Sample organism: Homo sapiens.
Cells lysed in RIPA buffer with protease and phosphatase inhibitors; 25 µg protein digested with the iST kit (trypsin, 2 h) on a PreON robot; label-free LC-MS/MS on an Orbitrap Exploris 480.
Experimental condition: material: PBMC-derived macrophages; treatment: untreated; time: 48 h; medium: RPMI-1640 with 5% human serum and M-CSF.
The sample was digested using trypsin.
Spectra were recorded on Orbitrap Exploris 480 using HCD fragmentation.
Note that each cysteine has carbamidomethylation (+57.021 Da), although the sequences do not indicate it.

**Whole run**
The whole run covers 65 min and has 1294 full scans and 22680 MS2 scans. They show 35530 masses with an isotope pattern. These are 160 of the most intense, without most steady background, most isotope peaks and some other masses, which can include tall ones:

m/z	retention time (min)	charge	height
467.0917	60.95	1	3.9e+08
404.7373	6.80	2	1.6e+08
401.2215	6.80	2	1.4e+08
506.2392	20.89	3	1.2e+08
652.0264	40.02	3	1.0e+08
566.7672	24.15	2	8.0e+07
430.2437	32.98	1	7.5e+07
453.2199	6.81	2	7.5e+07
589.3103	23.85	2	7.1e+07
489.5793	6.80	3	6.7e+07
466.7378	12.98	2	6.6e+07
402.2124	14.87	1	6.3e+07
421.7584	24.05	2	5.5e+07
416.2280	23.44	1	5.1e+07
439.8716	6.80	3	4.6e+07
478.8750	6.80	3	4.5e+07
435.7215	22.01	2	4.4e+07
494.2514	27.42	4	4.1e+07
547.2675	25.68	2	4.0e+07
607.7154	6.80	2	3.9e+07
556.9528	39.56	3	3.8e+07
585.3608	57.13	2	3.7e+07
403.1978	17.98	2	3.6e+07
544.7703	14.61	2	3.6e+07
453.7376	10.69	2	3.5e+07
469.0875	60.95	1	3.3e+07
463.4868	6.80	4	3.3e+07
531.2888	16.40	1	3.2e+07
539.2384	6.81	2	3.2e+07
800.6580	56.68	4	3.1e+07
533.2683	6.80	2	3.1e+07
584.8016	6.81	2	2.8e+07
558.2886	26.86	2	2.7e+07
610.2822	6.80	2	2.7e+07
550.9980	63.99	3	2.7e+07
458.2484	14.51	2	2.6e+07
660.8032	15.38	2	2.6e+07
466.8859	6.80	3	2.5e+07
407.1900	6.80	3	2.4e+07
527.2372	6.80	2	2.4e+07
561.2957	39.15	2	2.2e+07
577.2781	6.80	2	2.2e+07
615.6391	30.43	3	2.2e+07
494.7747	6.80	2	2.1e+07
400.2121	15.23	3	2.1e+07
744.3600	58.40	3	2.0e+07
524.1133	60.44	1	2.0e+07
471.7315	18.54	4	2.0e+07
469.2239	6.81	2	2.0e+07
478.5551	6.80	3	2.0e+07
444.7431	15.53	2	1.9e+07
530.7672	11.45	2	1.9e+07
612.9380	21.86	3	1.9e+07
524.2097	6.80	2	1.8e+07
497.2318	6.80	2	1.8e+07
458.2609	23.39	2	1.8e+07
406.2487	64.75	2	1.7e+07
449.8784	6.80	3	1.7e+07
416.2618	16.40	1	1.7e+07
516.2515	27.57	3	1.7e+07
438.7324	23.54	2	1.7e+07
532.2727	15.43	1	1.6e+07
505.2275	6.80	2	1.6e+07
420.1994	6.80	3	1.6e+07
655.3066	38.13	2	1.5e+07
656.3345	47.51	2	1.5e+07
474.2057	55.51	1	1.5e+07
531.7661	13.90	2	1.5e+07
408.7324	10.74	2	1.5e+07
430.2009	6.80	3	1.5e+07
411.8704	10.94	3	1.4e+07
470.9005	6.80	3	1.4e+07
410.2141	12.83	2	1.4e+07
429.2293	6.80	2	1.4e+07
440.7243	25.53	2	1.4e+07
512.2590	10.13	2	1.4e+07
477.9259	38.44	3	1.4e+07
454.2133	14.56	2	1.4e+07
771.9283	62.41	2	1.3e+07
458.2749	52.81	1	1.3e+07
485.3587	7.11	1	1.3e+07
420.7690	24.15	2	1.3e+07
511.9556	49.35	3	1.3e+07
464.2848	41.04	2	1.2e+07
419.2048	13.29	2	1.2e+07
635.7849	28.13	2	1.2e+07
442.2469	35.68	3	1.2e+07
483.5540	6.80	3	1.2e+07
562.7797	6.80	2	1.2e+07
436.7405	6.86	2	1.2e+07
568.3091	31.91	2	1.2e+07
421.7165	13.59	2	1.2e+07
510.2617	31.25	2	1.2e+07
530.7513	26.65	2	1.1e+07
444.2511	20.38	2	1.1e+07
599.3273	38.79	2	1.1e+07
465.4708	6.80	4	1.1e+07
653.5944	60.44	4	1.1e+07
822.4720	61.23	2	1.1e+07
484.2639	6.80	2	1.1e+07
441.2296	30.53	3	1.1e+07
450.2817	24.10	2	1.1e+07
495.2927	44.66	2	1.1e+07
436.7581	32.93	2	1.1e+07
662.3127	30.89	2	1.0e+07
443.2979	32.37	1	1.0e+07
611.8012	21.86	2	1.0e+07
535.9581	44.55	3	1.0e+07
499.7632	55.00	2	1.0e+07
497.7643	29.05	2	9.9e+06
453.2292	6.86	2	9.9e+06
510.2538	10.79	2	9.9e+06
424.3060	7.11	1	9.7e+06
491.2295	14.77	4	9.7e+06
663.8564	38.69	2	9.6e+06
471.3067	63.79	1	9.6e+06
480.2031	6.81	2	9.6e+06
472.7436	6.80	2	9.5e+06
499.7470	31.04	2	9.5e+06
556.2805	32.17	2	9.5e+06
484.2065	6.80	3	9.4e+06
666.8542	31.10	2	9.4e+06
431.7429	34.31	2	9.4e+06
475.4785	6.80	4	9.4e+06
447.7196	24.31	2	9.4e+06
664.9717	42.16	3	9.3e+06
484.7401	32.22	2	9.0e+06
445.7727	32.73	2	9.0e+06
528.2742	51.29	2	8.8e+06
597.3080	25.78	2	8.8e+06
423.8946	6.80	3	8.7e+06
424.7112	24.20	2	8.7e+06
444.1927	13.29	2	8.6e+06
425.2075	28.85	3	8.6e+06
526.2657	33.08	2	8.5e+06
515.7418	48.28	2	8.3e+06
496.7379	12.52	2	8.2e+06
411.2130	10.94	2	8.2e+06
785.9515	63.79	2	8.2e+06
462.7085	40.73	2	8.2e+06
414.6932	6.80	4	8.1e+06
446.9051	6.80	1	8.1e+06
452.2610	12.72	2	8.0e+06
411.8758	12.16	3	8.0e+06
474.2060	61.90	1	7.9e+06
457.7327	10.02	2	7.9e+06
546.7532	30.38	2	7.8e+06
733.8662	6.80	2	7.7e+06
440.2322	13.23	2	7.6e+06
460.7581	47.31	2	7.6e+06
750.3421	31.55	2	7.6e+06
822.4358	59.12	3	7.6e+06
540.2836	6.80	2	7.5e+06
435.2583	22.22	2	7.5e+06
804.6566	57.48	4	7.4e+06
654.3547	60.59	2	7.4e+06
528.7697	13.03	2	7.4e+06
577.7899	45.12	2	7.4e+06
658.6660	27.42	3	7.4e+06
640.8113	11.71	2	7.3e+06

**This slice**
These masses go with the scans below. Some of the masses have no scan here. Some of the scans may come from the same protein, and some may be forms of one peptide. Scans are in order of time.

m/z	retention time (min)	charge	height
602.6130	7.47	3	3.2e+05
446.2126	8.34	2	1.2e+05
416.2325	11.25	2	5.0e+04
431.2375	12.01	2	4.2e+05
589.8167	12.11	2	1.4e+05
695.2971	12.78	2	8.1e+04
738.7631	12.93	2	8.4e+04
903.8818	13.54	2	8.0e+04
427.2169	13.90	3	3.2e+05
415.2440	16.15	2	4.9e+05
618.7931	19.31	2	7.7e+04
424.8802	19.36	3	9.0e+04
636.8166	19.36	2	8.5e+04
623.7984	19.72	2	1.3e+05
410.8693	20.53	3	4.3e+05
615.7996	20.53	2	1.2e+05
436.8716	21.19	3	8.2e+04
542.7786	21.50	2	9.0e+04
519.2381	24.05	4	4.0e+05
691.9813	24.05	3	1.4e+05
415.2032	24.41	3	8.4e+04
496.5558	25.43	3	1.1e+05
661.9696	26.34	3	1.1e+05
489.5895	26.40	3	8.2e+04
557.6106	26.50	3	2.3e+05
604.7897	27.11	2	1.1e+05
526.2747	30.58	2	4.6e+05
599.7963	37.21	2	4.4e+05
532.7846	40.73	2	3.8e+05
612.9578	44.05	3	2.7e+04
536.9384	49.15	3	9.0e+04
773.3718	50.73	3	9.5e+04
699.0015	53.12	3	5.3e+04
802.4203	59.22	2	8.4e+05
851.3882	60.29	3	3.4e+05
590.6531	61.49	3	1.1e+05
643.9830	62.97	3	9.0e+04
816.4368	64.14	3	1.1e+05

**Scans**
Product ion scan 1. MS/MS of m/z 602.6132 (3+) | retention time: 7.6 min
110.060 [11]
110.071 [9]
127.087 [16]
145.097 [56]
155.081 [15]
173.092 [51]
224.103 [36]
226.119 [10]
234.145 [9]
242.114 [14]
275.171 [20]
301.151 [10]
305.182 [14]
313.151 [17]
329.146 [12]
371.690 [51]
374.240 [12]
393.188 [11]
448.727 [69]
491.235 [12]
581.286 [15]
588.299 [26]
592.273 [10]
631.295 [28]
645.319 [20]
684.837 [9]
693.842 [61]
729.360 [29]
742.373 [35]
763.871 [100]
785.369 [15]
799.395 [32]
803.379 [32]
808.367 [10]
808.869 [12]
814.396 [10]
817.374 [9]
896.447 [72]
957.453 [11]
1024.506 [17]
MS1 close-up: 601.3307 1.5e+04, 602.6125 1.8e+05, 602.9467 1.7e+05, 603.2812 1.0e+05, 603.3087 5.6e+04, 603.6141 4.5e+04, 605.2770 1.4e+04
Fragment matches: nothing assigned
Proposed peptides: no peptide assigned

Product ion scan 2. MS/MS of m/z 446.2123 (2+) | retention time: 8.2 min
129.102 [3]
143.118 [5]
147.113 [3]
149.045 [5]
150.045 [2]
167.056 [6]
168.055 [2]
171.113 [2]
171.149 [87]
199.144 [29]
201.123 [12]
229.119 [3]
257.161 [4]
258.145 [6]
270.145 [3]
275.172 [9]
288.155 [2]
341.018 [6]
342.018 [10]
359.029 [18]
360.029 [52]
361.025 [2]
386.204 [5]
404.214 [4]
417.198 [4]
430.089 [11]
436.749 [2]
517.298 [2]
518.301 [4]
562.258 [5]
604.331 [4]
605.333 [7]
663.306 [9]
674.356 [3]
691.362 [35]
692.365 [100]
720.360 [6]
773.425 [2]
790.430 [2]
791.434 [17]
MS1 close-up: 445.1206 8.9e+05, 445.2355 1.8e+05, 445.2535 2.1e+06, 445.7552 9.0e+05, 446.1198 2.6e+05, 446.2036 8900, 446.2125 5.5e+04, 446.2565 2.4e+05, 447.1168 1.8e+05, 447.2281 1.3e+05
Fragment matches: y_5+ (562.26), y_6+ +T (663.31), b_2+ +DL (229.12), a_2+ (201.12)
Proposed peptides:
- DLTGDQSR - fairly confident
Protein: Myoferlin (MYOF, Q9NZM1)

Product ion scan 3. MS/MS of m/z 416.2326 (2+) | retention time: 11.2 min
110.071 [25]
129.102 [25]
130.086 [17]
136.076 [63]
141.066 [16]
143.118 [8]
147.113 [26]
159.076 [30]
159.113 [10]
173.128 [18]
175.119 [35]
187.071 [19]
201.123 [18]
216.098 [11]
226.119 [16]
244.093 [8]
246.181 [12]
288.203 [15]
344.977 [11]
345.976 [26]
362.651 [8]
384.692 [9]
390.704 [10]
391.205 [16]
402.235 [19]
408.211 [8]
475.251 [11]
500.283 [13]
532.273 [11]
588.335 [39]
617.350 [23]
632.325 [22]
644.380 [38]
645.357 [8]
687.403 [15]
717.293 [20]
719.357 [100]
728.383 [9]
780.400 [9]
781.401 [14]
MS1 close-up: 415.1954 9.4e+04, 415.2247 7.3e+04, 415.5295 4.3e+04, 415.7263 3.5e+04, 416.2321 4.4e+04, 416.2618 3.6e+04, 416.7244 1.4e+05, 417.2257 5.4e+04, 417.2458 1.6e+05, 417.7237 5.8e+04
Fragment matches: y_1+ +K (147.11), y_4+ +QEA (475.25), y_5+ +L (588.34), y_6+ +V (687.40), y_1-H2O+ (129.10), y_1-NH3+ (130.09), y_2-NH3+ (201.12), b_3-H2O+ (226.12)
Proposed peptides:
- GSVLQEAK - fairly confident

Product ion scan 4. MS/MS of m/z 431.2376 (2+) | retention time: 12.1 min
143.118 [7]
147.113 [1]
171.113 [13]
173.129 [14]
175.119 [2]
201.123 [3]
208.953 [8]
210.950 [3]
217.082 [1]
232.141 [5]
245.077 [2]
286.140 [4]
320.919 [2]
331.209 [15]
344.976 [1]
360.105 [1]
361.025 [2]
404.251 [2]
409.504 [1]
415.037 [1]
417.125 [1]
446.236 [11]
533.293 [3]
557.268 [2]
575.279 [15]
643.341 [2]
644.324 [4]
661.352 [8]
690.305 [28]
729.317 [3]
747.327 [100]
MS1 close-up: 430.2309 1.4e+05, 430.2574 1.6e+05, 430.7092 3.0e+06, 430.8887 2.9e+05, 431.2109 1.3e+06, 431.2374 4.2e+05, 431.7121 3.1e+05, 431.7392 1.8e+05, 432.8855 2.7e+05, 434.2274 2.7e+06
Fragment matches: y_1+ +K (147.11), y_4+ +SGL (404.25), y_5+ +E (533.29), y_6+ +Q (661.35), b_2+ +SL (201.12), y_6-H2O+ (643.34), y_6-NH3+ (644.32), a_2+ (173.13)
Proposed peptides:
- SLQESGLK - fairly confident
Protein: Filamin-A (FLNA, P21333) (or a close relative)

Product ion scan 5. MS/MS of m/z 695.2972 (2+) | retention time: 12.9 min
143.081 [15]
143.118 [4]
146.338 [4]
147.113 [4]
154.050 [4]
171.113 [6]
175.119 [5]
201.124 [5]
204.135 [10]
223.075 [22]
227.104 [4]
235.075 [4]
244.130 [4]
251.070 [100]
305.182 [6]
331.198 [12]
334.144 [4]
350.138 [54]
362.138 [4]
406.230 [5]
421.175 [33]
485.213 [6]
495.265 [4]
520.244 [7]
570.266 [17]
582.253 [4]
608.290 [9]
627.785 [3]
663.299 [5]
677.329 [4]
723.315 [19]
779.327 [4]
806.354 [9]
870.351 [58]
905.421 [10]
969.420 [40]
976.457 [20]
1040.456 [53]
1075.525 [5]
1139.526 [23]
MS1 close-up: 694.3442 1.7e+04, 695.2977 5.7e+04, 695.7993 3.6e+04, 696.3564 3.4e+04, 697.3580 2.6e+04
Fragment matches: y_1+ +K (147.11), y_2+ +G (204.14), y_3+ +T (305.18), y_4+ +T (406.23), y_6+ +SD (608.29), y_7+ +D (723.32), y_8+ +M(ox) (870.35), y_9+ +V (969.42), y_9++ (485.21), y_10+ +A (1040.46), y_11+ +V (1139.53), y_11++ (570.27), b_2+ +SM(diox) (251.07), b_3+ +V (350.14), b_4+ +A (421.18), b_5+ +V (520.24), y_8-CH4SO+ (806.35), y_9-CH4SO+ (905.42), y_10-CH4SO+ (976.46), y_11-CH4SO+ (1075.53), a_2+ (223.08), parent-CH4SO++ (663.30), int. VA-CO (143.12), int. VA (171.11), int. M(diox)VA (334.14), int. VM(ox)D (362.14)
Proposed peptides:
- SM(diox)VAVM(ox)DSDTTGK - fairly confident
Protein: Calpain small subunit 1 (CAPNS1, P04632)

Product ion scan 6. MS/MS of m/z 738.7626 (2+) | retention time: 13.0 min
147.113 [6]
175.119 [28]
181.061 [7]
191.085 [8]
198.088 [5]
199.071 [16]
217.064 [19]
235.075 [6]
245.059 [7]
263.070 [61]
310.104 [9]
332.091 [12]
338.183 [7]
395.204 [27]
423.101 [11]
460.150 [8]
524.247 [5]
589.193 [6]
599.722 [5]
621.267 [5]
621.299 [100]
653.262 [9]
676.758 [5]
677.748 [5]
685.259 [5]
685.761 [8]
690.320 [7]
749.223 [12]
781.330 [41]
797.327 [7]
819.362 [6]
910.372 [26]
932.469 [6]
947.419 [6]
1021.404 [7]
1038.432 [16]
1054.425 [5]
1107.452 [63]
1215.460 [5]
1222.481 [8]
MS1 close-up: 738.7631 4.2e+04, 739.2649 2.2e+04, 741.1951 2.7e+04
Fragment matches: nothing assigned
Proposed peptides: no reliable match

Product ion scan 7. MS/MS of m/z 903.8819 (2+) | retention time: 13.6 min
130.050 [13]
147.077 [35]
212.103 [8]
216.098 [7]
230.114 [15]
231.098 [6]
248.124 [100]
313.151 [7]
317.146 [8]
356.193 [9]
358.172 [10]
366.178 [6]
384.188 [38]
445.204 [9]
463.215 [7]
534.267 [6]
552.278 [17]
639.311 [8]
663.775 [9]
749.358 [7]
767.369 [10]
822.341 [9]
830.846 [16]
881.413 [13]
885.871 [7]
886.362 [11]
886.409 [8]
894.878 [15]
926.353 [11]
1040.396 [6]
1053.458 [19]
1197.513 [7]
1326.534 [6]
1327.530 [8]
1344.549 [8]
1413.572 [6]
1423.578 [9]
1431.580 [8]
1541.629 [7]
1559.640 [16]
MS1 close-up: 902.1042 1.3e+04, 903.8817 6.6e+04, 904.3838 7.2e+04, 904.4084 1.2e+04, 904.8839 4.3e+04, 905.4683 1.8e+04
Fragment matches: y_1+ +Q (147.08), y_2+ +T (248.12), y_4+ +SQ (463.22), y_9+ (926.35), y_10+ +N (1040.40), y_14+ (1326.53), y_15+ +P (1423.58), b_4+ (384.19), b_6+ +PA (552.28), b_7+ +S (639.31), b_9+ +GA (767.37), b_10+ +N (881.41), b_12+ +GD (1053.46), b_14+ +GS (1197.51), b_15+ +M(ox) (1344.55), b_16+ +S (1431.58), b_17+ +Q (1559.64), y_1-NH3+ (130.05), y_2-H2O+ (230.11), y_2-NH3+ (231.10), y_3-H2O+ (358.17), y_4-H2O+ (445.20), b_4-H2O+ (366.18), b_6-H2O+ (534.27), b_9-H2O+ (749.36), b_15-NH3+ (1327.53), b_16-H2O+ (1413.57), b_17-H2O+ (1541.63), a_4+ (356.19), parent-H2O++ (894.88), int. PN (212.10), int. NT (216.10), int. PNT (313.15), int. SQT (317.15)
Proposed peptides:
- APNTPASGANGDGSM(ox)SQTQ - confident
Protein: Protease 1 (P15636, Achromobacter lyticus), a common contaminant

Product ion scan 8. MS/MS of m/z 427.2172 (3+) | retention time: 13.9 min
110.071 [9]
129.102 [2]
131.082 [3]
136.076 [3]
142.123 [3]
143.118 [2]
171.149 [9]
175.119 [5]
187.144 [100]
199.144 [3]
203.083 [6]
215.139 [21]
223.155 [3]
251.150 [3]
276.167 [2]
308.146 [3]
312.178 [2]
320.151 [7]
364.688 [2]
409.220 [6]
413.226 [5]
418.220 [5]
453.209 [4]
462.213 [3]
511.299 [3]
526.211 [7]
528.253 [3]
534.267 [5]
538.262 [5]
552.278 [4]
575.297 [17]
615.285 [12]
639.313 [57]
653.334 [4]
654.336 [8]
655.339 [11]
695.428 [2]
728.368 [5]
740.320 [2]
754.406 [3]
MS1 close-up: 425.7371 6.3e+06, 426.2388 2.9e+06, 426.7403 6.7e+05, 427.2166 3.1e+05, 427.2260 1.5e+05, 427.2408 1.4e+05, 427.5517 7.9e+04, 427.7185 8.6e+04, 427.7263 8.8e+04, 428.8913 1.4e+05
Fragment matches: y_1+ +R (175.12), y_2+ +T (276.17), y_3+ +H (413.23), y_4+ +D (528.25), y_5+ +S (615.29), y_5++ (308.15), y_6+ +L (728.37), y_6++ (364.69), b_2+ +HL (251.15), b_4+ +DS (453.21), b_5+ +V (552.28), b_5-H2O+ (534.27), a_2+ (223.16), immonium H (110.07)
Proposed peptides:
- HLDSVLSDHTR - confident
Protein: WASH complex subunit 4 (WASHC4, Q2M389)

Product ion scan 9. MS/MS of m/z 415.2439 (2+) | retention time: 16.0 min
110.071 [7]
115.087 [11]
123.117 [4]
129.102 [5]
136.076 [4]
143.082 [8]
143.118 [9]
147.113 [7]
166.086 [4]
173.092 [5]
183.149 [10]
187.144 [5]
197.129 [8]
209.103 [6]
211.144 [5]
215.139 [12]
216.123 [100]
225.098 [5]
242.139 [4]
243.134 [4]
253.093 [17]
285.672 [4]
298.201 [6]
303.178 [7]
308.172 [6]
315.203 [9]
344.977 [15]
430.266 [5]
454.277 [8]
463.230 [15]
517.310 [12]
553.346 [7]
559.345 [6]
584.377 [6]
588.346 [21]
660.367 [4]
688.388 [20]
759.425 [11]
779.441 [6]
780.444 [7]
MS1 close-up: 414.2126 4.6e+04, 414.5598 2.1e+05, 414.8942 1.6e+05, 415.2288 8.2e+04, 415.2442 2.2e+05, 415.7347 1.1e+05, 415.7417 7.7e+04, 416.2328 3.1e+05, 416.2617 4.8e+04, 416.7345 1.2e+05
Fragment matches: y_1+ +K (147.11), y_5+ (559.35), y_1-H2O+ (129.10)
Proposed peptides:
- QAALEGIK - leaning
Protein: Interferon-related developmental regulator 1 (IFRD1, O00458), if the peptide is right
Likely also present: DHPLPEVAHVK (3+, m/z 414.56): b_2+ (253.09), y_4+ (454.28), b_4+ (463.23), y_5+ (553.35), y_7+ (779.44)

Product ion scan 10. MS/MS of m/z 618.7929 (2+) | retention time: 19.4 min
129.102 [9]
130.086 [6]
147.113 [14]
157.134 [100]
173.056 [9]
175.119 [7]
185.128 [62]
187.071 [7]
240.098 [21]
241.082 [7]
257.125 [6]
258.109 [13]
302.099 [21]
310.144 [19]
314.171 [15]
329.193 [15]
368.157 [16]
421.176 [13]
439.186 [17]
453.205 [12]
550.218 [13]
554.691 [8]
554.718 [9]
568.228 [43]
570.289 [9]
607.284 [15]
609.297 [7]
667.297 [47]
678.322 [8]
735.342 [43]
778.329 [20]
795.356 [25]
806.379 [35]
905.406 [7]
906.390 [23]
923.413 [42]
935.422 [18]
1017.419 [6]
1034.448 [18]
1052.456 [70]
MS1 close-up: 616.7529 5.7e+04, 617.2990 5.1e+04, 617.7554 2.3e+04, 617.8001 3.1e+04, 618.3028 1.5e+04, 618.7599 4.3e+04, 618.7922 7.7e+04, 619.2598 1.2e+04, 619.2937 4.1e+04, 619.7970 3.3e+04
Fragment matches: y_1+ +K (147.11), y_2+ +M(diox) (310.14), y_3+ +E (439.19), y_4+ +E (568.23), y_5+ +V (667.30), y_6+ +Q (795.36), y_7+ +Q (923.41), y_8+ +E (1052.46), b_2+ +AL (185.13), b_3+ +E (314.17), b_5+ +QQ (570.29), y_1-H2O+ (129.10), y_1-NH3+ (130.09), y_3-H2O+ (421.18), y_4-H2O+ (550.22), y_6-NH3+ (778.33), y_7-H2O+ (905.41), y_7-NH3+ (906.39), y_7-H2O++ (453.21), y_8-H2O+ (1034.45), a_2+ (157.13), int. EQ-H2O (240.10), int. QQ (257.13), int. EQ (258.11)
Proposed peptides:
- ALEQQVEEM(diox)K - fairly confident
Protein: Myosin-9 (MYH9, P35579)

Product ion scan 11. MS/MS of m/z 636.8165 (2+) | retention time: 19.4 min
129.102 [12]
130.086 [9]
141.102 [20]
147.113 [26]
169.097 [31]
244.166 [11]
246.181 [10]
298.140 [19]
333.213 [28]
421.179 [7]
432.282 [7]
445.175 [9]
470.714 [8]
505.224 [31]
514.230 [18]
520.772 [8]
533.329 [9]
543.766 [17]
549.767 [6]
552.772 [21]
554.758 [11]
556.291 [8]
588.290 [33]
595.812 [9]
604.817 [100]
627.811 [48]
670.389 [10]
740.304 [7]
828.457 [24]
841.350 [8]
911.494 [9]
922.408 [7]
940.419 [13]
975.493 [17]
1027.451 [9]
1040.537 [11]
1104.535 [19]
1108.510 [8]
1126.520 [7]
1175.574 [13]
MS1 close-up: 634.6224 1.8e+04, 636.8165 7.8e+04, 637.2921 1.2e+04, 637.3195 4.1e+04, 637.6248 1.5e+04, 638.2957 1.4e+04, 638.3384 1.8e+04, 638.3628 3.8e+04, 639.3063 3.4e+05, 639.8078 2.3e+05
Fragment matches: y_1+ +K (147.11), y_2+ +V (246.18), y_3+ +S (333.21), y_4+ +V (432.28), y_5+ +T (533.33), y_6+ +H (670.39), y_8+ +GT (828.46), y_9+ +M(ox) (975.49), y_10+ +E (1104.54), y_10++ (552.77), y_11+ +A (1175.57), y_11++ (588.29), b_2+ +PA (169.10), b_3+ +E (298.14), b_4+ +M(ox) (445.18), b_7+ +GTH (740.30), b_8+ +T (841.35), b_8++ (421.18), b_9+ +V (940.42), b_9++ (470.71), b_10+ +S (1027.45), b_10++ (514.23), b_11+ +V (1126.52), y_1-H2O+ (129.10), y_1-NH3+ (130.09), y_9-CH4SO+ (911.49), y_10-CH4SO+ (1040.54), y_10-CH4SO++ (520.77), y_10-H2O++ (543.77), y_11-CH4SO++ (556.29), b_9-H2O+ (922.41), b_10-H2O++ (505.22), b_11-H2O+ (1108.51), b_11-H2O++ (554.76), a_2+ (141.10), parent-CH4SO++ (604.82), parent-H2O++ (627.81)
Proposed peptides:
- PAEM(ox)GTHTVSVK - confident
Protein: Filamin-A (FLNA, P21333)

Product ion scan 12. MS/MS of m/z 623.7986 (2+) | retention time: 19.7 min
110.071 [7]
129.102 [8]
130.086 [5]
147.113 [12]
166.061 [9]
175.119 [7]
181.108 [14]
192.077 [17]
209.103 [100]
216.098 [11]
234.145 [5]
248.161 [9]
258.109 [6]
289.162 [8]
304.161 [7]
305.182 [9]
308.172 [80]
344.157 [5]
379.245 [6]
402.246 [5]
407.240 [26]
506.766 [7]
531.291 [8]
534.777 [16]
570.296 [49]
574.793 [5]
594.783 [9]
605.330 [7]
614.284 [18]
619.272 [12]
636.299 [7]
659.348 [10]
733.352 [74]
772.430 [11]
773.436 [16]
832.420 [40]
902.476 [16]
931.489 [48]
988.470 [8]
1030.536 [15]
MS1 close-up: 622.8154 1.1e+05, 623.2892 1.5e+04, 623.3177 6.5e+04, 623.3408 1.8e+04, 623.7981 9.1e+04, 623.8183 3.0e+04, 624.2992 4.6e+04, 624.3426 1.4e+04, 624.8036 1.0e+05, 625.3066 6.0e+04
Fragment matches: y_1+ +K (147.11), y_2+ +S (234.15), y_3+ +A (305.18), b_2+ +AH (209.10), b_3+ +V (308.17), b_4+ +V (407.24), y_1-H2O+ (129.10), y_1-NH3+ (130.09), a_2+ (181.11), a_4+ (379.25), immonium H (110.07)
Proposed peptides:
- AHVVP(ox)CFDASK - leaning
Protein: Filamin-A (FLNA, P21333), if the peptide is right

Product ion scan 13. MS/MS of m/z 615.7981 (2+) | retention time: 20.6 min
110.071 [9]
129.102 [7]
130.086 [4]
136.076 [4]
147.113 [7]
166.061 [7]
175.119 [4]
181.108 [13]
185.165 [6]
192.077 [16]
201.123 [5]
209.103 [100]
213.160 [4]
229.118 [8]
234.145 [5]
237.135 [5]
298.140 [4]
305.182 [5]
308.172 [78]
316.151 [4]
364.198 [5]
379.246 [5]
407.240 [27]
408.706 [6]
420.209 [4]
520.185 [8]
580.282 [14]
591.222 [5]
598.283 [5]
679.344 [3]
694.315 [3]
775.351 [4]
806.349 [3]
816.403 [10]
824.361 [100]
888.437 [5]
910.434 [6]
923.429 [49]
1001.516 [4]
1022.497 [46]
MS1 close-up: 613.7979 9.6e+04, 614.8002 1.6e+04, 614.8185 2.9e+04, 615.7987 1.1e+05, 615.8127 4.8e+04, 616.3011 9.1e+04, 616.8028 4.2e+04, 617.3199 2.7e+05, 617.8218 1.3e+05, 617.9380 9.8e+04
Fragment matches: y_1+ +K (147.11), y_2+ +S (234.15), y_3+ +A (305.18), y_4+ +D (420.21), y_7+ +PCF (824.36), y_8+ +V (923.43), y_9+ +V (1022.50), y_10++ +H (580.28), b_2+ +AH (209.10), b_3+ +V (308.17), b_4+ +V (407.24), y_1-H2O+ (129.10), y_1-NH3+ (130.09), y_7-H2O+ (806.35), a_2+ (181.11), a_4+ (379.25), int. HV (237.14), int. PCFD (520.19), int. PCFDA (591.22), immonium H (110.07)
Proposed peptides:
- AHVVPCFDASK - confident
Protein: Filamin-A (FLNA, P21333)

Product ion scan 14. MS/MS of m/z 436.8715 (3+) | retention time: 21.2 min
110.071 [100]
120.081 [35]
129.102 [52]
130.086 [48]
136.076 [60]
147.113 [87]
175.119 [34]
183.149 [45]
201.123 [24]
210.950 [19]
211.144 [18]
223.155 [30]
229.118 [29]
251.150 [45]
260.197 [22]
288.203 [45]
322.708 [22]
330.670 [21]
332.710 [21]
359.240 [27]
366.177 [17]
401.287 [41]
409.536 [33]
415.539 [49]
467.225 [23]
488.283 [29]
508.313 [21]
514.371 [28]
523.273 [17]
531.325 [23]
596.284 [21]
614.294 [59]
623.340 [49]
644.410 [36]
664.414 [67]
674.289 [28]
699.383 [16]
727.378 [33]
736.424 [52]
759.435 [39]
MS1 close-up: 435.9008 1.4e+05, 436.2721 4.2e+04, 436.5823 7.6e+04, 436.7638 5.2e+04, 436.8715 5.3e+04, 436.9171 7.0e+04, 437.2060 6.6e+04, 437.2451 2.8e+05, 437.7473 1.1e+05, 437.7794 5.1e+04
Fragment matches: y_1+ +R (175.12), y_2+ +L (288.20), y_3+ +A (359.24), y_4+ +E (488.28), b_5+ (674.29), parent-CH4SO+++ (415.54)
Proposed peptides:
- SREWDM(ox)EALR - fairly confident
Protein: Cytoskeleton-associated protein 4 (CKAP4, Q07065)
Likely also present: HLDTFLK (2+, m/z 437.24): y_1+ (147.11), b_2+ (251.15), y_2+ (260.20), b_3+ (366.18), b_4+ (467.23), y_4+ (508.31), b_5+ (614.29), y_5+ (623.34), b_6+ (727.38), y_6+ (736.42)

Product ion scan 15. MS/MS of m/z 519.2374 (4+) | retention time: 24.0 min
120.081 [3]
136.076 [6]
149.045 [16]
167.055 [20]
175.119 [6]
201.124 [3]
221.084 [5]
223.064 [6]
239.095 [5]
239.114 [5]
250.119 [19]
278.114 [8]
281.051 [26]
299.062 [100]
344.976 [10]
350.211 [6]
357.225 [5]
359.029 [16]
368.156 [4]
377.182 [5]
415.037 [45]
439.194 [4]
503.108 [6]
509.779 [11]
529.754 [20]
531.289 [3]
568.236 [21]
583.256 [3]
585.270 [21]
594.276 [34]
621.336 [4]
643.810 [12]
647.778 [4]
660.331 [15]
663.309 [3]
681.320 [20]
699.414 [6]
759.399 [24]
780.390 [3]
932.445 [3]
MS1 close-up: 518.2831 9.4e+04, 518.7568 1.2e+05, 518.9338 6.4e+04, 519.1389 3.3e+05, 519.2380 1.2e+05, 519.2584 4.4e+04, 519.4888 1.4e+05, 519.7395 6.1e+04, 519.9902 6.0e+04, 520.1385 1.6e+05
Fragment matches: y_1+ +R (175.12), y_9++ (583.26), y_10++ +E (647.78), b_2+ +TH (239.11), b_3+ +E (368.16), b_4+ +A (439.19), b_5+ +E (568.24), b_6+ +I (681.32), b_7+ +V (780.39), y_4-NH3+ (594.28), b_6-H2O+ (663.31), immonium Y (136.08)
Proposed peptides:
- THEAEIVEGENH(ox)TYCIR - leaning
Protein: Filamin-A (FLNA, P21333), if the peptide is right

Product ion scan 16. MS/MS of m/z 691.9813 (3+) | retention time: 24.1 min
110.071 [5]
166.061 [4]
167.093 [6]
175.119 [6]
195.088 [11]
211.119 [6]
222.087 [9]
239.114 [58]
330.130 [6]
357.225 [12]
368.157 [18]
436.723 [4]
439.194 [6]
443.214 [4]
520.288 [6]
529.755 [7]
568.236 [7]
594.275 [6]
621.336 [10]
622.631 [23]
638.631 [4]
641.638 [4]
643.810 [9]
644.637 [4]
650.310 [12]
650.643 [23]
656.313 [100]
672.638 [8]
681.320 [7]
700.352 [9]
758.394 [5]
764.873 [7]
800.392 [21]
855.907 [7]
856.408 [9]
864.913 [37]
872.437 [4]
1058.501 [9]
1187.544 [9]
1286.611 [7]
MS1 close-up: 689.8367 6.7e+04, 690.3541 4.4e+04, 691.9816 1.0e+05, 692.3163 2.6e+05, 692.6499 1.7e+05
Fragment matches: y_1+ +R (175.12), b_2+ +TH (239.11), b_3+ +E (368.16), b_4+ +A (439.19), b_5+ +E (568.24), b_6+ +I (681.32), y_4-NH3+ (594.28), a_2+ (211.12), int. EAE (330.13), int. EAEI (443.21), immonium H (110.07)
Proposed peptides:
- THEAEIVEGENH(ox)TYCIR - doubtful
Protein: Filamin-A (FLNA, P21333), if the peptide is right

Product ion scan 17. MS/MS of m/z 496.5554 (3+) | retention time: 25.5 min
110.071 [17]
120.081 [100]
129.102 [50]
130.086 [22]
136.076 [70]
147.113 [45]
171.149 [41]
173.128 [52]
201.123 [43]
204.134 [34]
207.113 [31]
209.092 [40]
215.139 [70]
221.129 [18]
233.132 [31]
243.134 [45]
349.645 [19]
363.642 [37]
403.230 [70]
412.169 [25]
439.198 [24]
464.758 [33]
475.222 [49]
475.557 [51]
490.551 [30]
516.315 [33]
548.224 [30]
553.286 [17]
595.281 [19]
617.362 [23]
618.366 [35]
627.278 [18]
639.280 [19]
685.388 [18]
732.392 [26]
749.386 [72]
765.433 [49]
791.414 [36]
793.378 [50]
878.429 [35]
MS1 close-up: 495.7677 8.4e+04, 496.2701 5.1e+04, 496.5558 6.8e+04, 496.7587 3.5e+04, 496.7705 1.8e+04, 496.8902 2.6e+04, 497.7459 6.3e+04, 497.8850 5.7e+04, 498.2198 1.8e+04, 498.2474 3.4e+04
Fragment matches: y_1+ +K (147.11), y_12++ (627.28), y_1-H2O+ (129.10), y_1-NH3+ (130.09), y_12-CH4SO++ (595.28), a_2+ (207.11), parent-CH4SO+++ (475.22), parent-H2O+++ (490.55), immonium Y (136.08), parent-CH4SO+++ M+1 (475.56)
Proposed peptides:
- AYGPGIEPTGNM(ox)VK plus a calcium ion in place of two protons (+37.947 Da), site not determined - doubtful
- AYGP(ox)GIEPTGNMVK with a calcium ion in place of two protons (+37.947 Da); the site is not settled - doubtful
Protein: Filamin-A (FLNA, P21333), if the peptide is right

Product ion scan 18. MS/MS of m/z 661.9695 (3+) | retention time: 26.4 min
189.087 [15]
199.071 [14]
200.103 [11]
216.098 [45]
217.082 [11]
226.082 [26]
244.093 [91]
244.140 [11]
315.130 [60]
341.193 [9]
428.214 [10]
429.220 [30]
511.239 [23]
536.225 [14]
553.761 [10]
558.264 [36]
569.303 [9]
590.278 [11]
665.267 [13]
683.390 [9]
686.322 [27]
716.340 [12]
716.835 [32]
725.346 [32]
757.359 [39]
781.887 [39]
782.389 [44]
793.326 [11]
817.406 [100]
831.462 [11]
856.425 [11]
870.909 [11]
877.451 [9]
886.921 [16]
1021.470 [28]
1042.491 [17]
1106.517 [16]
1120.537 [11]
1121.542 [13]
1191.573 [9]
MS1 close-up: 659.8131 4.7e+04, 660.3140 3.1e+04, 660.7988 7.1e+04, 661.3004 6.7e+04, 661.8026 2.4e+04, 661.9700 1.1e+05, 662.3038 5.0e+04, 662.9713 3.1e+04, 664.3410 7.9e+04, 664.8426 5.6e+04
Fragment matches: nothing assigned
Proposed peptides: no peptide assigned

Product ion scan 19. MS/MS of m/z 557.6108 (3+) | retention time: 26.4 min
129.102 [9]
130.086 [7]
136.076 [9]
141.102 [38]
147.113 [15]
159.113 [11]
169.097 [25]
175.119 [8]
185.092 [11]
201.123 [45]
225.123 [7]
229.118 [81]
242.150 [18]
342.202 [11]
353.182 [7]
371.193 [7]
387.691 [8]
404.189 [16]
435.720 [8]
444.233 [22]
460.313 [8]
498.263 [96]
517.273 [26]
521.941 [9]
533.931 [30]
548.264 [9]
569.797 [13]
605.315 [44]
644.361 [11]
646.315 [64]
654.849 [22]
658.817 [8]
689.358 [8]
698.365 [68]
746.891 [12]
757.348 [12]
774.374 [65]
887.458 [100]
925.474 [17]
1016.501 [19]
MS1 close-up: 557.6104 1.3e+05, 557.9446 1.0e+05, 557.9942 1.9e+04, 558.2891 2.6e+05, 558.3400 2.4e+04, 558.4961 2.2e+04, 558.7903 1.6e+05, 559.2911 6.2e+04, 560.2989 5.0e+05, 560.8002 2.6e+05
Fragment matches: y_1+ +K (147.11), y_4+ +LSL (460.31), y_12++ (658.82), y_15+++ +PSV (533.93), b_2+ +AP (169.10), y_1-H2O+ (129.10), y_1-NH3+ (130.09), a_2+ (141.10)
Proposed peptides:
- APSVANVGSH(ox)CDLSLK - doubtful
- AP(ox)SVANVGSHCDLSLK - doubtful
Protein: Filamin-A (FLNA, P21333), if the peptide is right

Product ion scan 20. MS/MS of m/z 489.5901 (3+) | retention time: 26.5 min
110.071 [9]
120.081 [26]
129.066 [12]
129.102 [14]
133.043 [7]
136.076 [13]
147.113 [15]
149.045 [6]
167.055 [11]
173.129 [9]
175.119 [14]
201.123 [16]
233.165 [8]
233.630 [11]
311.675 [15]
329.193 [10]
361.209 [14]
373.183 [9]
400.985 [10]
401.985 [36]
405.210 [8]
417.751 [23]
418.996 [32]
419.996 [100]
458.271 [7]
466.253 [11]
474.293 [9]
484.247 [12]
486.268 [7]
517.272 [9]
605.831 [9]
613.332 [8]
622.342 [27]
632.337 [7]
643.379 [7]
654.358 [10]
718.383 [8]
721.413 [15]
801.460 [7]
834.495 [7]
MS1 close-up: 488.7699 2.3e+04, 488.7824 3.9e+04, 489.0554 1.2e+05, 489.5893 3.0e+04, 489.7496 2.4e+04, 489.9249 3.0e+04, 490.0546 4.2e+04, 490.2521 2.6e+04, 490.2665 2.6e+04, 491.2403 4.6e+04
Fragment matches: y_1+ +R (175.12), y_3+ +GP (329.19), y_4+ +H (466.25), y_4++ (233.63), y_6+ +GV (622.34), y_6++ (311.68), y_7+ +V (721.41), y_7++ (361.21), y_8+ +L (834.50), y_8++ (417.75), y_9++ +L (474.29), b_2+ +AG (129.07), immonium H (110.07)
Proposed peptides:
- AGNNM(diox)LLVGVHGPR - fairly confident
Protein: Filamin-A (FLNA, P21333)

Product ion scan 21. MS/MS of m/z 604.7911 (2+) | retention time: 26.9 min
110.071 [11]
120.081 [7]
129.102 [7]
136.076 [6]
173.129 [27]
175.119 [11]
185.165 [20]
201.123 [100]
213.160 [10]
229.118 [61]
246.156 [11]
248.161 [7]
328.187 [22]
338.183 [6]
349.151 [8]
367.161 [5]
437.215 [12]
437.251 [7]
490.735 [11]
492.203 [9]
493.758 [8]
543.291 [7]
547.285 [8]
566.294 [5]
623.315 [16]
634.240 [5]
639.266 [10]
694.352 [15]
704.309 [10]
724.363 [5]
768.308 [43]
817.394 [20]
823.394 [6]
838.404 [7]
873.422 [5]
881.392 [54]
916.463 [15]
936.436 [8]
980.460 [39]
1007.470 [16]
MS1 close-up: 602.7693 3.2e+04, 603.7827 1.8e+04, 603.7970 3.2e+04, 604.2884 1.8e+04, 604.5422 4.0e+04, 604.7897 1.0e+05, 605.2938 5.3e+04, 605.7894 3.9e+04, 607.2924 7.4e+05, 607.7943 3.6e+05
Fragment matches: y_2+ +TK (248.16), y_5+ +M(ox)ED (639.27), y_6+ +E (768.31), y_7+ +I (881.39), y_8+ +V (980.46), y_8++ (490.74), b_2+ +DI (229.12), b_3+ +V (328.19), y_1-H2O+ (129.10), y_6-CH4SO+ (704.31), y_7-CH4SO+ (817.39), y_8-CH4SO+ (916.46), a_2+ (201.12), int. IV-CO (185.17), int. IV (213.16)
Proposed peptides:
- DIVIEM(ox)EDTK - confident
Protein: Myoferlin (MYOF, Q9NZM1)

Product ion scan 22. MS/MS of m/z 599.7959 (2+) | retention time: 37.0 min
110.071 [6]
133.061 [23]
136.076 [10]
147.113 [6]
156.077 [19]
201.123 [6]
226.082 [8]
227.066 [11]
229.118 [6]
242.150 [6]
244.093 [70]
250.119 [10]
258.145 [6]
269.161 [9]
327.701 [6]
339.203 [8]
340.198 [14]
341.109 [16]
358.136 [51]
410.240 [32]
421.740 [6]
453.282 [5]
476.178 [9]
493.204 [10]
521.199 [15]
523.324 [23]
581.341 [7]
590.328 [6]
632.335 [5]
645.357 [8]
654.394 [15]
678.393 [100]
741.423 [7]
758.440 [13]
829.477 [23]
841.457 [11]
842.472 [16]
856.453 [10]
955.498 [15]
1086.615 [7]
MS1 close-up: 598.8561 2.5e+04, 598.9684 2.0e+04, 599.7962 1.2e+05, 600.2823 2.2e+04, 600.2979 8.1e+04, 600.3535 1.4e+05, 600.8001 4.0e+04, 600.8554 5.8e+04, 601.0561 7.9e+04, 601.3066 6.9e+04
Fragment matches: y_1+ +H (156.08), y_2+ +I (269.16), y_3+ +A (340.20), y_4+ +I (453.28), y_6+ +GA (581.34), y_7+ +P (678.39), y_8+ +Y (841.46), y_9+ +N (955.50), b_2+ +DQ (244.09), b_3+ +N (358.14), b_4+ +Y (521.20), b_2-H2O+ (226.08), b_2-NH3+ (227.07), b_3-NH3+ (341.11), a_4+ (493.20), int. GAI (242.15), int. PGAI (339.20), int. PGAIA (410.24), int. PGAIAI (523.32), immonium H (110.07), immonium Y (136.08)
Proposed peptides:
- DQNYPGAIAIH - confident
Protein: Protease 1 (P15636, Achromobacter lyticus), a common contaminant

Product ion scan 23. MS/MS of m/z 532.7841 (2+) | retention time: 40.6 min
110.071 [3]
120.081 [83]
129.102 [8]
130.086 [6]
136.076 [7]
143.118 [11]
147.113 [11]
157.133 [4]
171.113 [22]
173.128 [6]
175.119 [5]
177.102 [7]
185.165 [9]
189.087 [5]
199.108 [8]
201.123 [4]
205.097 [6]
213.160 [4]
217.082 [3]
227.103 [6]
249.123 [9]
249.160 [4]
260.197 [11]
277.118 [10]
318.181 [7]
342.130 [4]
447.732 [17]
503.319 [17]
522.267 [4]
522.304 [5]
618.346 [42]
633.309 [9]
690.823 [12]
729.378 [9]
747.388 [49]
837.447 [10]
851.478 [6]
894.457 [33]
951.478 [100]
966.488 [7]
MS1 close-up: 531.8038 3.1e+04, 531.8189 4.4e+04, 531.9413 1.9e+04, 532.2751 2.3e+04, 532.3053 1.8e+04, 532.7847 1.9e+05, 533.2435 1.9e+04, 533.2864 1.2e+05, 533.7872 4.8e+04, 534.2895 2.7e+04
Fragment matches: y_1+ +K (147.11), y_2+ +L (260.20), y_5+ +GSV (503.32), y_6+ +D (618.35), y_7+ +E (747.39), y_8+ +F (894.46), y_8++ (447.73), y_9+ +G (951.48), b_2+ +LG (171.11), b_3+ +F (318.18), y_1-H2O+ (129.10), y_1-NH3+ (130.09), y_7-H2O+ (729.38), a_2+ (143.12), int. GF-CO (177.10), int. VL-CO (185.17), int. GF (205.10), int. VL (213.16), int. FE-CO (249.12), int. FE (277.12), immonium F (120.08)
Proposed peptides:
- LGFEDGSVLK - confident
Protein: Ubiquitin carboxyl-terminal hydrolase isozyme L1 (UCHL1, P09936)

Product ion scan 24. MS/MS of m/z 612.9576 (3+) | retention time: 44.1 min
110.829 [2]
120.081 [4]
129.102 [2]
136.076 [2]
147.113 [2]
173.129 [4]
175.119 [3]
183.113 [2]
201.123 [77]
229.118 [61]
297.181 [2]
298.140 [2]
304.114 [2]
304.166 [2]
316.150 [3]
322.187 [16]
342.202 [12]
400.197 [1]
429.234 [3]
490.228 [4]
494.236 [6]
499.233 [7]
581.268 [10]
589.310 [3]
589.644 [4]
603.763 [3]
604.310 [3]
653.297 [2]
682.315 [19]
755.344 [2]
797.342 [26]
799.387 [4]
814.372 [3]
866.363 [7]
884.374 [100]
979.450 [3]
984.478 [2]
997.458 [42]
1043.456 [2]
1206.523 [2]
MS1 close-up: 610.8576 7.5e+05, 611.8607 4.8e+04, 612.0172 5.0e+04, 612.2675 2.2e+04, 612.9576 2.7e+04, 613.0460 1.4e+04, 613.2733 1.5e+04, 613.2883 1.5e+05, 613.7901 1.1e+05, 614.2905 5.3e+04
Fragment matches: y_1+ +R (175.12), y_7+ (799.39), y_7++ (400.20), y_9+ +DE (1043.46), y_10+ +Y (1206.52), y_10++ (603.76), y_11++ +V (653.30), y_13++ +GF (755.34), b_2+ +ID (229.12), a_2+ (201.12), int. VGF (304.17), immonium F (120.08), immonium Y (136.08)
Proposed peptides:
- IDVGFVYDEPGHAVM(diox)R - doubtful
Protein: Myoferlin (MYOF, Q9NZM1), if the peptide is right

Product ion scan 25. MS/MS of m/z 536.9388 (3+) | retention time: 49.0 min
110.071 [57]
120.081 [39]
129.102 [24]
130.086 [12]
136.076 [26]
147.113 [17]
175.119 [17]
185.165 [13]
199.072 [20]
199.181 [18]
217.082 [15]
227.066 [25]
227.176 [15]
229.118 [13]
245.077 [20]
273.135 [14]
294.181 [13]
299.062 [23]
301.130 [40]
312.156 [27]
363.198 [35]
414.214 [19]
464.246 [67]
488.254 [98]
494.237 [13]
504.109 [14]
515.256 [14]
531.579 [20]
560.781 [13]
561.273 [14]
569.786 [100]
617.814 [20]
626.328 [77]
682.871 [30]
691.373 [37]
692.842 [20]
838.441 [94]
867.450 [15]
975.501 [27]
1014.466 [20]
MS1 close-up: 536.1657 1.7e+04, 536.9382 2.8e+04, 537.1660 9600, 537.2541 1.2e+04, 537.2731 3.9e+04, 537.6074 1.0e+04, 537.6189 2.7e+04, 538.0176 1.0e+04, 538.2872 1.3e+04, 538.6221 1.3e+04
Fragment matches: y_1+ +R (175.12), y_3+ +TS (363.20), y_4+ +T (464.25), y_6+ +NL (691.37), y_7+ +F (838.44), y_8+ +H (975.50), y_8++ (488.25), y_9++ +Y (569.79), y_10++ +L (626.33), y_11++ +I (682.87), b_2+ +ED (245.08), y_9-H2O++ (560.78), y_9-NH3++ (561.27), y_10-NH3++ (617.81), b_2-H2O+ (227.07), b_8-H2O+ (1014.47), a_2+ (217.08), int. IL-CO (199.18), int. IL (227.18), int. DI (229.12), int. YH-CO (273.14), int. YH (301.13), int. LYH (414.21), immonium H (110.07), immonium F (120.08), immonium Y (136.08)
Proposed peptides:
- EDILYHFNLTTSR - confident
Protein: Uridine phosphorylase 1 (UPP1, Q16831)

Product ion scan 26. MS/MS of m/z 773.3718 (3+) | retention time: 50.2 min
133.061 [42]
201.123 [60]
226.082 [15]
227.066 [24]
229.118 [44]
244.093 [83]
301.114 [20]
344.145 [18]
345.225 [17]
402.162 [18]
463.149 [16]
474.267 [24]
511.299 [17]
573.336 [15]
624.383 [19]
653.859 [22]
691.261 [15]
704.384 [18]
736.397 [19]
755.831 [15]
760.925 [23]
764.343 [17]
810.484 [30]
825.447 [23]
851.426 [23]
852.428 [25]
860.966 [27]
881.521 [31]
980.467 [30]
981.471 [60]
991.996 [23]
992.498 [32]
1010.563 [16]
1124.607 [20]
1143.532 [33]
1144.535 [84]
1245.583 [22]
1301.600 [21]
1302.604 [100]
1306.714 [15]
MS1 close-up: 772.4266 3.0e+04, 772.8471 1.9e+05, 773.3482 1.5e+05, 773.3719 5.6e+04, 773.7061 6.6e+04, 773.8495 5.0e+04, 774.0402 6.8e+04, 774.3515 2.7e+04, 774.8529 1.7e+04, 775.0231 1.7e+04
Fragment matches: nothing assigned
Proposed peptides: not identified

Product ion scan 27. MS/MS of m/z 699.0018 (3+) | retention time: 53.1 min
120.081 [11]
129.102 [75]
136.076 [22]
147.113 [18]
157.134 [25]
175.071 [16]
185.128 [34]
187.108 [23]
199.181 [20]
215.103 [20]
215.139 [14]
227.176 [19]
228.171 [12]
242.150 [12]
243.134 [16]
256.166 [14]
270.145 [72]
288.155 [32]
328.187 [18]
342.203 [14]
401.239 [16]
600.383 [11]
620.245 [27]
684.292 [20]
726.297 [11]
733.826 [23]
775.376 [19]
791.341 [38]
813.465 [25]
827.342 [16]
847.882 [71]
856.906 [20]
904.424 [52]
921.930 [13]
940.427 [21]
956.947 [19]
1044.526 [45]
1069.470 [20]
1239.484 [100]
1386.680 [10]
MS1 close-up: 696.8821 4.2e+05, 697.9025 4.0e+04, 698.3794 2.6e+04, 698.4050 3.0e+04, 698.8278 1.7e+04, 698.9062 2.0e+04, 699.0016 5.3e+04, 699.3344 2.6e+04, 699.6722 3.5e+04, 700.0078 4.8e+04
Fragment matches: y_1+ +K (147.11), y_6+ (726.30), y_10+ (1239.48), y_10++ (620.25), y_11++ +K (684.29), y_12++ +V (733.83), y_13++ +D (791.34), y_14++ +L (847.88), y_15++ +L (904.42), b_2+ +SS (175.07), b_3+ +I (288.16), b_4+ +L (401.24), y_1-H2O+ (129.10), b_3-H2O+ (270.15), int. DV-CO (187.11), int. IL-CO (199.18), int. DV (215.10), int. IL (227.18), int. VK (228.17), int. LDV (328.19), int. LLD (342.20)
Proposed peptides:
- SSILLDVKPWDDETDM(diox)AK - fairly confident
Protein: Elongation factor 1-beta (EEF1B2, P24534)

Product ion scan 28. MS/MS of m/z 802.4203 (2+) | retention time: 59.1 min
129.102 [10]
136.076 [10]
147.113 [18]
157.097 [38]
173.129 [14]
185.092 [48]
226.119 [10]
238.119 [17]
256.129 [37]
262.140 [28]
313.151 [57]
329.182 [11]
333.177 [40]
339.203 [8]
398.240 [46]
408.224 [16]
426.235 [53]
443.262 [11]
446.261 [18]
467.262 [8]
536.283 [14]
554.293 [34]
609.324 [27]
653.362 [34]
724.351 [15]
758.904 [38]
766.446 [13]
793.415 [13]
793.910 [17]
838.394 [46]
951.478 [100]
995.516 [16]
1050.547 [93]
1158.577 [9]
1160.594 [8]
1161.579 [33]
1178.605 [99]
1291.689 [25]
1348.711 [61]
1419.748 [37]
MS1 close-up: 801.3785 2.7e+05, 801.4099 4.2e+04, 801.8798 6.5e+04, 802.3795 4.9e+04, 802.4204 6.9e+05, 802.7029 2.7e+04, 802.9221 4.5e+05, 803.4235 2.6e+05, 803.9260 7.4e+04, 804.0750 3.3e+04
Fragment matches: y_1+ +K (147.11), y_2+ +D (262.14), y_3+ +A (333.18), y_4+ +L (446.26), y_5+ +Y (609.32), y_6+ +D (724.35), y_7+ +N (838.39), y_8+ +L (951.48), y_9+ +V (1050.55), y_10+ +Q (1178.61), y_11+ +L (1291.69), y_12+ +G (1348.71), y_13+ +A (1419.75), y_14++ +P (758.90), b_2+ +SP (185.09), b_3+ +A (256.13), b_4+ +G (313.15), b_5+ +L (426.24), b_6+ +Q (554.29), b_7+ +V (653.36), b_8+ +L (766.45), b_10+ +ND (995.52), b_11+ +Y (1158.58), y_1-H2O+ (129.10), y_10-H2O+ (1160.59), y_10-NH3+ (1161.58), b_3-H2O+ (238.12), b_5-H2O+ (408.22), b_6-H2O+ (536.28), a_2+ (157.10), a_5+ (398.24), parent-H2O++ (793.42), parent-NH3++ (793.91), int. PAG (226.12), int. PAGL (339.20), int. PAGLQ (467.26), immonium Y (136.08)
Proposed peptides:
- SPAGLQVLNDYLADK - confident
Protein: Elongation factor 1-beta (EEF1B2, P24534)

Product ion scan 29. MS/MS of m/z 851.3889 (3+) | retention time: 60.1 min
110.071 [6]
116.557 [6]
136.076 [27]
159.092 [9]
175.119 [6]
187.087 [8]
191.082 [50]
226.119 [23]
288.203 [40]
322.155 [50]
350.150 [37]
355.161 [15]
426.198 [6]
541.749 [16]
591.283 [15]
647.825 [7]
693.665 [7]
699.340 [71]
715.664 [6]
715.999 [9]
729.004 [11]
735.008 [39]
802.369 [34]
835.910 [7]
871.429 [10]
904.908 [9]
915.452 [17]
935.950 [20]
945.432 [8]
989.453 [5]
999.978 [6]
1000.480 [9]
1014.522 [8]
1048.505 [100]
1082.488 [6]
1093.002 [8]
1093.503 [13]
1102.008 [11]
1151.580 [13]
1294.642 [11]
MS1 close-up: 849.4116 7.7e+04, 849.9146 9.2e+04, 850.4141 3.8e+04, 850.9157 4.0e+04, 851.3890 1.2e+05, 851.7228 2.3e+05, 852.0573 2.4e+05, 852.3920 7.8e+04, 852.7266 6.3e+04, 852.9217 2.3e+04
Fragment matches: y_1+ +R (175.12), y_2+ +I (288.20), y_17++ (989.45), y_19++ +PQ (1102.01), y_19+++ (735.01), b_2+ +YW (350.15), y_19-H2O++ (1093.00), y_19-NH3++ (1093.50), a_2+ (322.16), int. PQE (355.16), int. PQEA (426.20), immonium H (110.07), immonium Y (136.08), immonium W (159.09)
Proposed peptides:
- YWPQEAGEYAVH(ox)VLCNSEDIR - doubtful
Protein: Filamin-A (FLNA, P21333), if the peptide is right

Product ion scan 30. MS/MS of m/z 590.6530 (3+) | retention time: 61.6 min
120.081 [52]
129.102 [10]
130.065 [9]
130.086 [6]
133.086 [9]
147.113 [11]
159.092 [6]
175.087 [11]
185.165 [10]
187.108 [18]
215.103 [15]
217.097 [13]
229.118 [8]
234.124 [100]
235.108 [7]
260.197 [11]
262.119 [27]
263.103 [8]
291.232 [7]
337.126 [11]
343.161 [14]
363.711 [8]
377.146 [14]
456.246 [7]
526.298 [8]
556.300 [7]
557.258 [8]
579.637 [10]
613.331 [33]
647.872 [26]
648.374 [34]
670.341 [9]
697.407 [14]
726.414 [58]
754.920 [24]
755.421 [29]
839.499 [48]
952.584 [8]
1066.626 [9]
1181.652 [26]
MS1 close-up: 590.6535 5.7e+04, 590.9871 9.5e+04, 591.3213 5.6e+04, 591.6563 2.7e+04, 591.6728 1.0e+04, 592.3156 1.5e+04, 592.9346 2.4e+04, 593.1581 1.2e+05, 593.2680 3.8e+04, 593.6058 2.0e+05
Fragment matches: y_1+ +K (147.11), y_2+ +L (260.20), y_4+ +HE (526.30), y_5+ +S (613.33), y_6+ +I (726.41), y_6++ (363.71), y_7+ +I (839.50), y_8+ +L (952.58), y_9+ +N (1066.63), y_10+ +D (1181.65), y_11++ +I (647.87), y_12++ +V (697.41), y_13++ +D (754.92), b_2+ +NF (262.12), b_3+ +D (377.15), y_1-H2O+ (129.10), y_1-NH3+ (130.09), a_2+ (234.12), int. DV-CO (187.11), int. DV (215.10), int. ID (229.12), int. FD-CO (235.11), int. FD (263.10), int. IDN (343.16), int. IDNL (456.25), immonium F (120.08), y_11++ M+1 (648.37), y_13++ M+1 (755.42)
Proposed peptides:
- NFDVIDNLIISHELK - confident
Protein: Plexin-C1 (PLXNC1, O60486)

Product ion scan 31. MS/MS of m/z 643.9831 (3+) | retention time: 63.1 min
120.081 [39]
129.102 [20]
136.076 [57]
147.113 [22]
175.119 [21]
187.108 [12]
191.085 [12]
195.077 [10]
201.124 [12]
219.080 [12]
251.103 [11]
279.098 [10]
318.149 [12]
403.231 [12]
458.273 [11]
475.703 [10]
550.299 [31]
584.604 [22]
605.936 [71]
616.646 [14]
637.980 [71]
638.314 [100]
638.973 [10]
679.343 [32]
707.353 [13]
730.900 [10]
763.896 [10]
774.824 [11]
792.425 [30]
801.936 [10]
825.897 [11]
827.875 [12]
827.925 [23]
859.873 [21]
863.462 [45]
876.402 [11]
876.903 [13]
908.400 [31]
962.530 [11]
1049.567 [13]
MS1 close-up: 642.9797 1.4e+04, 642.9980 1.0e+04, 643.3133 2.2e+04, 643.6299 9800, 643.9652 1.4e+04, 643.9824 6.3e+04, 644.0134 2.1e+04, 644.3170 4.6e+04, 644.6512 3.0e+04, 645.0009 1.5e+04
Fragment matches: y_1+ +R (175.12), y_3+ +LD (403.23), y_4+ +F (550.30), y_5+ +E (679.34), y_6+ +L (792.43), y_7+ +A (863.46), y_8+ +V (962.53), y_9+ +S (1049.57), y_12++ +E(na)NV (707.35), y_13++ +L (763.90), y_14++ +Q (827.93), parent-H2O+++ (637.98), parent-NH3+++ (638.31), int. VS (187.11), immonium F (120.08)
Proposed peptides:
- QM(ox)QLENVSVALEFLDR and a sodium ion in place of a proton (+21.982 Da), position not fixed by the fragments - fairly confident
Protein: Filamin-A (FLNA, P21333) (or a close relative)

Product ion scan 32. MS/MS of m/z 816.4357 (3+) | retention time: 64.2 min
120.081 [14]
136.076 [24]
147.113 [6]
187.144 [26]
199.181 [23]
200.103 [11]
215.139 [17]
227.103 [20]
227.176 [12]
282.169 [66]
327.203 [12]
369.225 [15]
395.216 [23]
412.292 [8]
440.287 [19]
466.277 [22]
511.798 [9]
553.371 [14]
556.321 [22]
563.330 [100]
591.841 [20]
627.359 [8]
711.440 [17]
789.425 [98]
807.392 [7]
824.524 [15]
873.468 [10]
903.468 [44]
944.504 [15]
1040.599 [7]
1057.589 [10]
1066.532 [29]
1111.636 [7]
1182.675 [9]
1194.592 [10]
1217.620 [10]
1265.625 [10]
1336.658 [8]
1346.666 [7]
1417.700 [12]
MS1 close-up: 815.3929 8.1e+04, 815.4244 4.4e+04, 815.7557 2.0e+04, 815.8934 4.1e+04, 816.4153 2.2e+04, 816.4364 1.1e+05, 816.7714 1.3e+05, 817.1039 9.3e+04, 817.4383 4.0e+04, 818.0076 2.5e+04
Fragment matches: y_3+ +PPR (369.23), y_4+ +P (466.28), y_5+ +P (563.33), y_5++ (282.17), y_7+ +PE (789.43), y_7++ (395.22), y_8+ +N (903.47), y_9+ +Y (1066.53), y_10+ +Q (1194.59), y_11+ +A (1265.63), y_12+ +A (1336.66), b_2+ +IL (227.18), b_5+ +GGV (440.29), b_6+ +I (553.37), b_8+ +SA (711.44), b_9+ +I (824.52), b_11+ +SE (1040.60), b_12+ +A (1111.64), b_13+ +A (1182.68), a_2+ (199.18), a_5+ (412.29), int. AQ (200.10), int. PE (227.10), int. LGGV (327.20), immonium Y (136.08)
Proposed peptides:
- ILGGVISAISEAAAQYNPEPPPPR - confident
Protein: Calpain small subunit 1 (CAPNS1, P04632)
Likely also present: TIAECLADELINAAK (2+, m/z 816.42): y_1+ (147.11), b_2+ (215.14), y_8+ (873.47), y_9+ (944.50), y_10+ (1057.59), y_11+ (1217.62), y_12+ (1346.67), y_13+ (1417.70)

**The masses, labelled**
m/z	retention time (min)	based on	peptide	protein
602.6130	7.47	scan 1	not assigned	-
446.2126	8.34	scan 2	DLTGDQSR	MYOF
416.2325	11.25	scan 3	GSVLQEAK	-
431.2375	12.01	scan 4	SLQESGLK	FLNA (or a close relative)
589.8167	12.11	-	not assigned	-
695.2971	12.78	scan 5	SM(diox)VAVM(ox)DSDTTGK	CAPNS1
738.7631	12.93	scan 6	not assigned	-
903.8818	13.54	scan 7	APNTPASGANGDGSM(ox)SQTQ	Protease 1 (P15636) of Achromobacter lyticus, a contaminant
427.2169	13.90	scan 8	HLDSVLSDHTR	WASHC4
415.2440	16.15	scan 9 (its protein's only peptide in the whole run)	QAALEGIK (uncertain)	IFRD1, if the peptide is right (rests on one peptide)
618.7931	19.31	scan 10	ALEQQVEEM(diox)K	MYH9
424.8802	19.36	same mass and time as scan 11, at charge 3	PAEM(ox)GTHTVSVK	FLNA
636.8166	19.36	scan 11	PAEM(ox)GTHTVSVK	FLNA
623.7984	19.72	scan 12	AHVVP(ox)CFDASK (uncertain)	FLNA, if the peptide is right
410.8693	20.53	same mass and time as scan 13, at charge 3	AHVVPCFDASK	FLNA
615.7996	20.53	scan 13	AHVVPCFDASK	FLNA
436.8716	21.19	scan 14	SREWDM(ox)EALR	CKAP4
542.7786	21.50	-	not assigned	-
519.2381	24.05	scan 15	THEAEIVEGENH(ox)TYCIR (uncertain)	FLNA, if the peptide is right
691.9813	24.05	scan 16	THEAEIVEGENH(ox)TYCIR (only a guess)	FLNA, if the peptide is right
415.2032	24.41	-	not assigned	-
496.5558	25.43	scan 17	AYGPGIEPTGNM(ox)VK plus a calcium ion in place of two protons (+37.947 Da), site not determined (only a guess)	FLNA, if the peptide is right
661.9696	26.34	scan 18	not assigned	-
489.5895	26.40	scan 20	AGNNM(diox)LLVGVHGPR	FLNA
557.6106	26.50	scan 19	APSVANVGSH(ox)CDLSLK (only a guess)	FLNA, if the peptide is right
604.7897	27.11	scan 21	DIVIEM(ox)EDTK	MYOF
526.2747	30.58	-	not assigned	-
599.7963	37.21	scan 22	DQNYPGAIAIH	Protease 1 (P15636) of Achromobacter lyticus, a contaminant
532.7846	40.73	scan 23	LGFEDGSVLK	UCHL1
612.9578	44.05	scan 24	IDVGFVYDEPGHAVM(diox)R (only a guess)	MYOF, if the peptide is right
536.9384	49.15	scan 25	EDILYHFNLTTSR	UPP1
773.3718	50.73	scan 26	not assigned	-
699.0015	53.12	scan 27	SSILLDVKPWDDETDM(diox)AK	EEF1B2
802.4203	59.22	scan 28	SPAGLQVLNDYLADK	EEF1B2
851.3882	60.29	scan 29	YWPQEAGEYAVH(ox)VLCNSEDIR (only a guess)	FLNA, if the peptide is right
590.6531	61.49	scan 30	NFDVIDNLIISHELK	PLXNC1
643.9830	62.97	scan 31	QM(ox)QLENVSVALEFLDR with a sodium ion in place of a proton (+21.982 Da); the site is not settled	FLNA (or a close relative)
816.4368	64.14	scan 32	ILGGVISAISEAAAQYNPEPPPPR	CAPNS1

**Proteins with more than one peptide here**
- Scans 2 and 21: 2 peptides of Myoferlin (MYOF, Q9NZM1). These scans cover residues 90-97 and 1427-1436 of its 2061 residues. Scan 24 may belong here too.
- Scans 4, 11, 13, 20 and 31: 5 peptides of Filamin-A (FLNA, P21333). These scans cover residues 101-116, 1152-1162, 2204-2215, 2339-2346 and 2585-2598 of its 2647 residues. 2 of the peptides could also come from a close relative. Scans 12, 15, 16, 17, 19 and 29 may belong here too.
- Scans 5 and 32: 2 peptides of Calpain small subunit 1 (CAPNS1, P04632). These scans cover residues 61-84 and 146-158 of its 268 residues.
- Scans 7 and 22: 2 peptides of Protease 1 (P15636, Achromobacter lyticus), a common contaminant. These scans cover residues 287-305 and 343-353 of its 653 residues.
- Scans 27 and 28: 2 peptides of Elongation factor 1-beta (EEF1B2, P24534). These scans cover residues 8-22 and 140-157 of its 225 residues.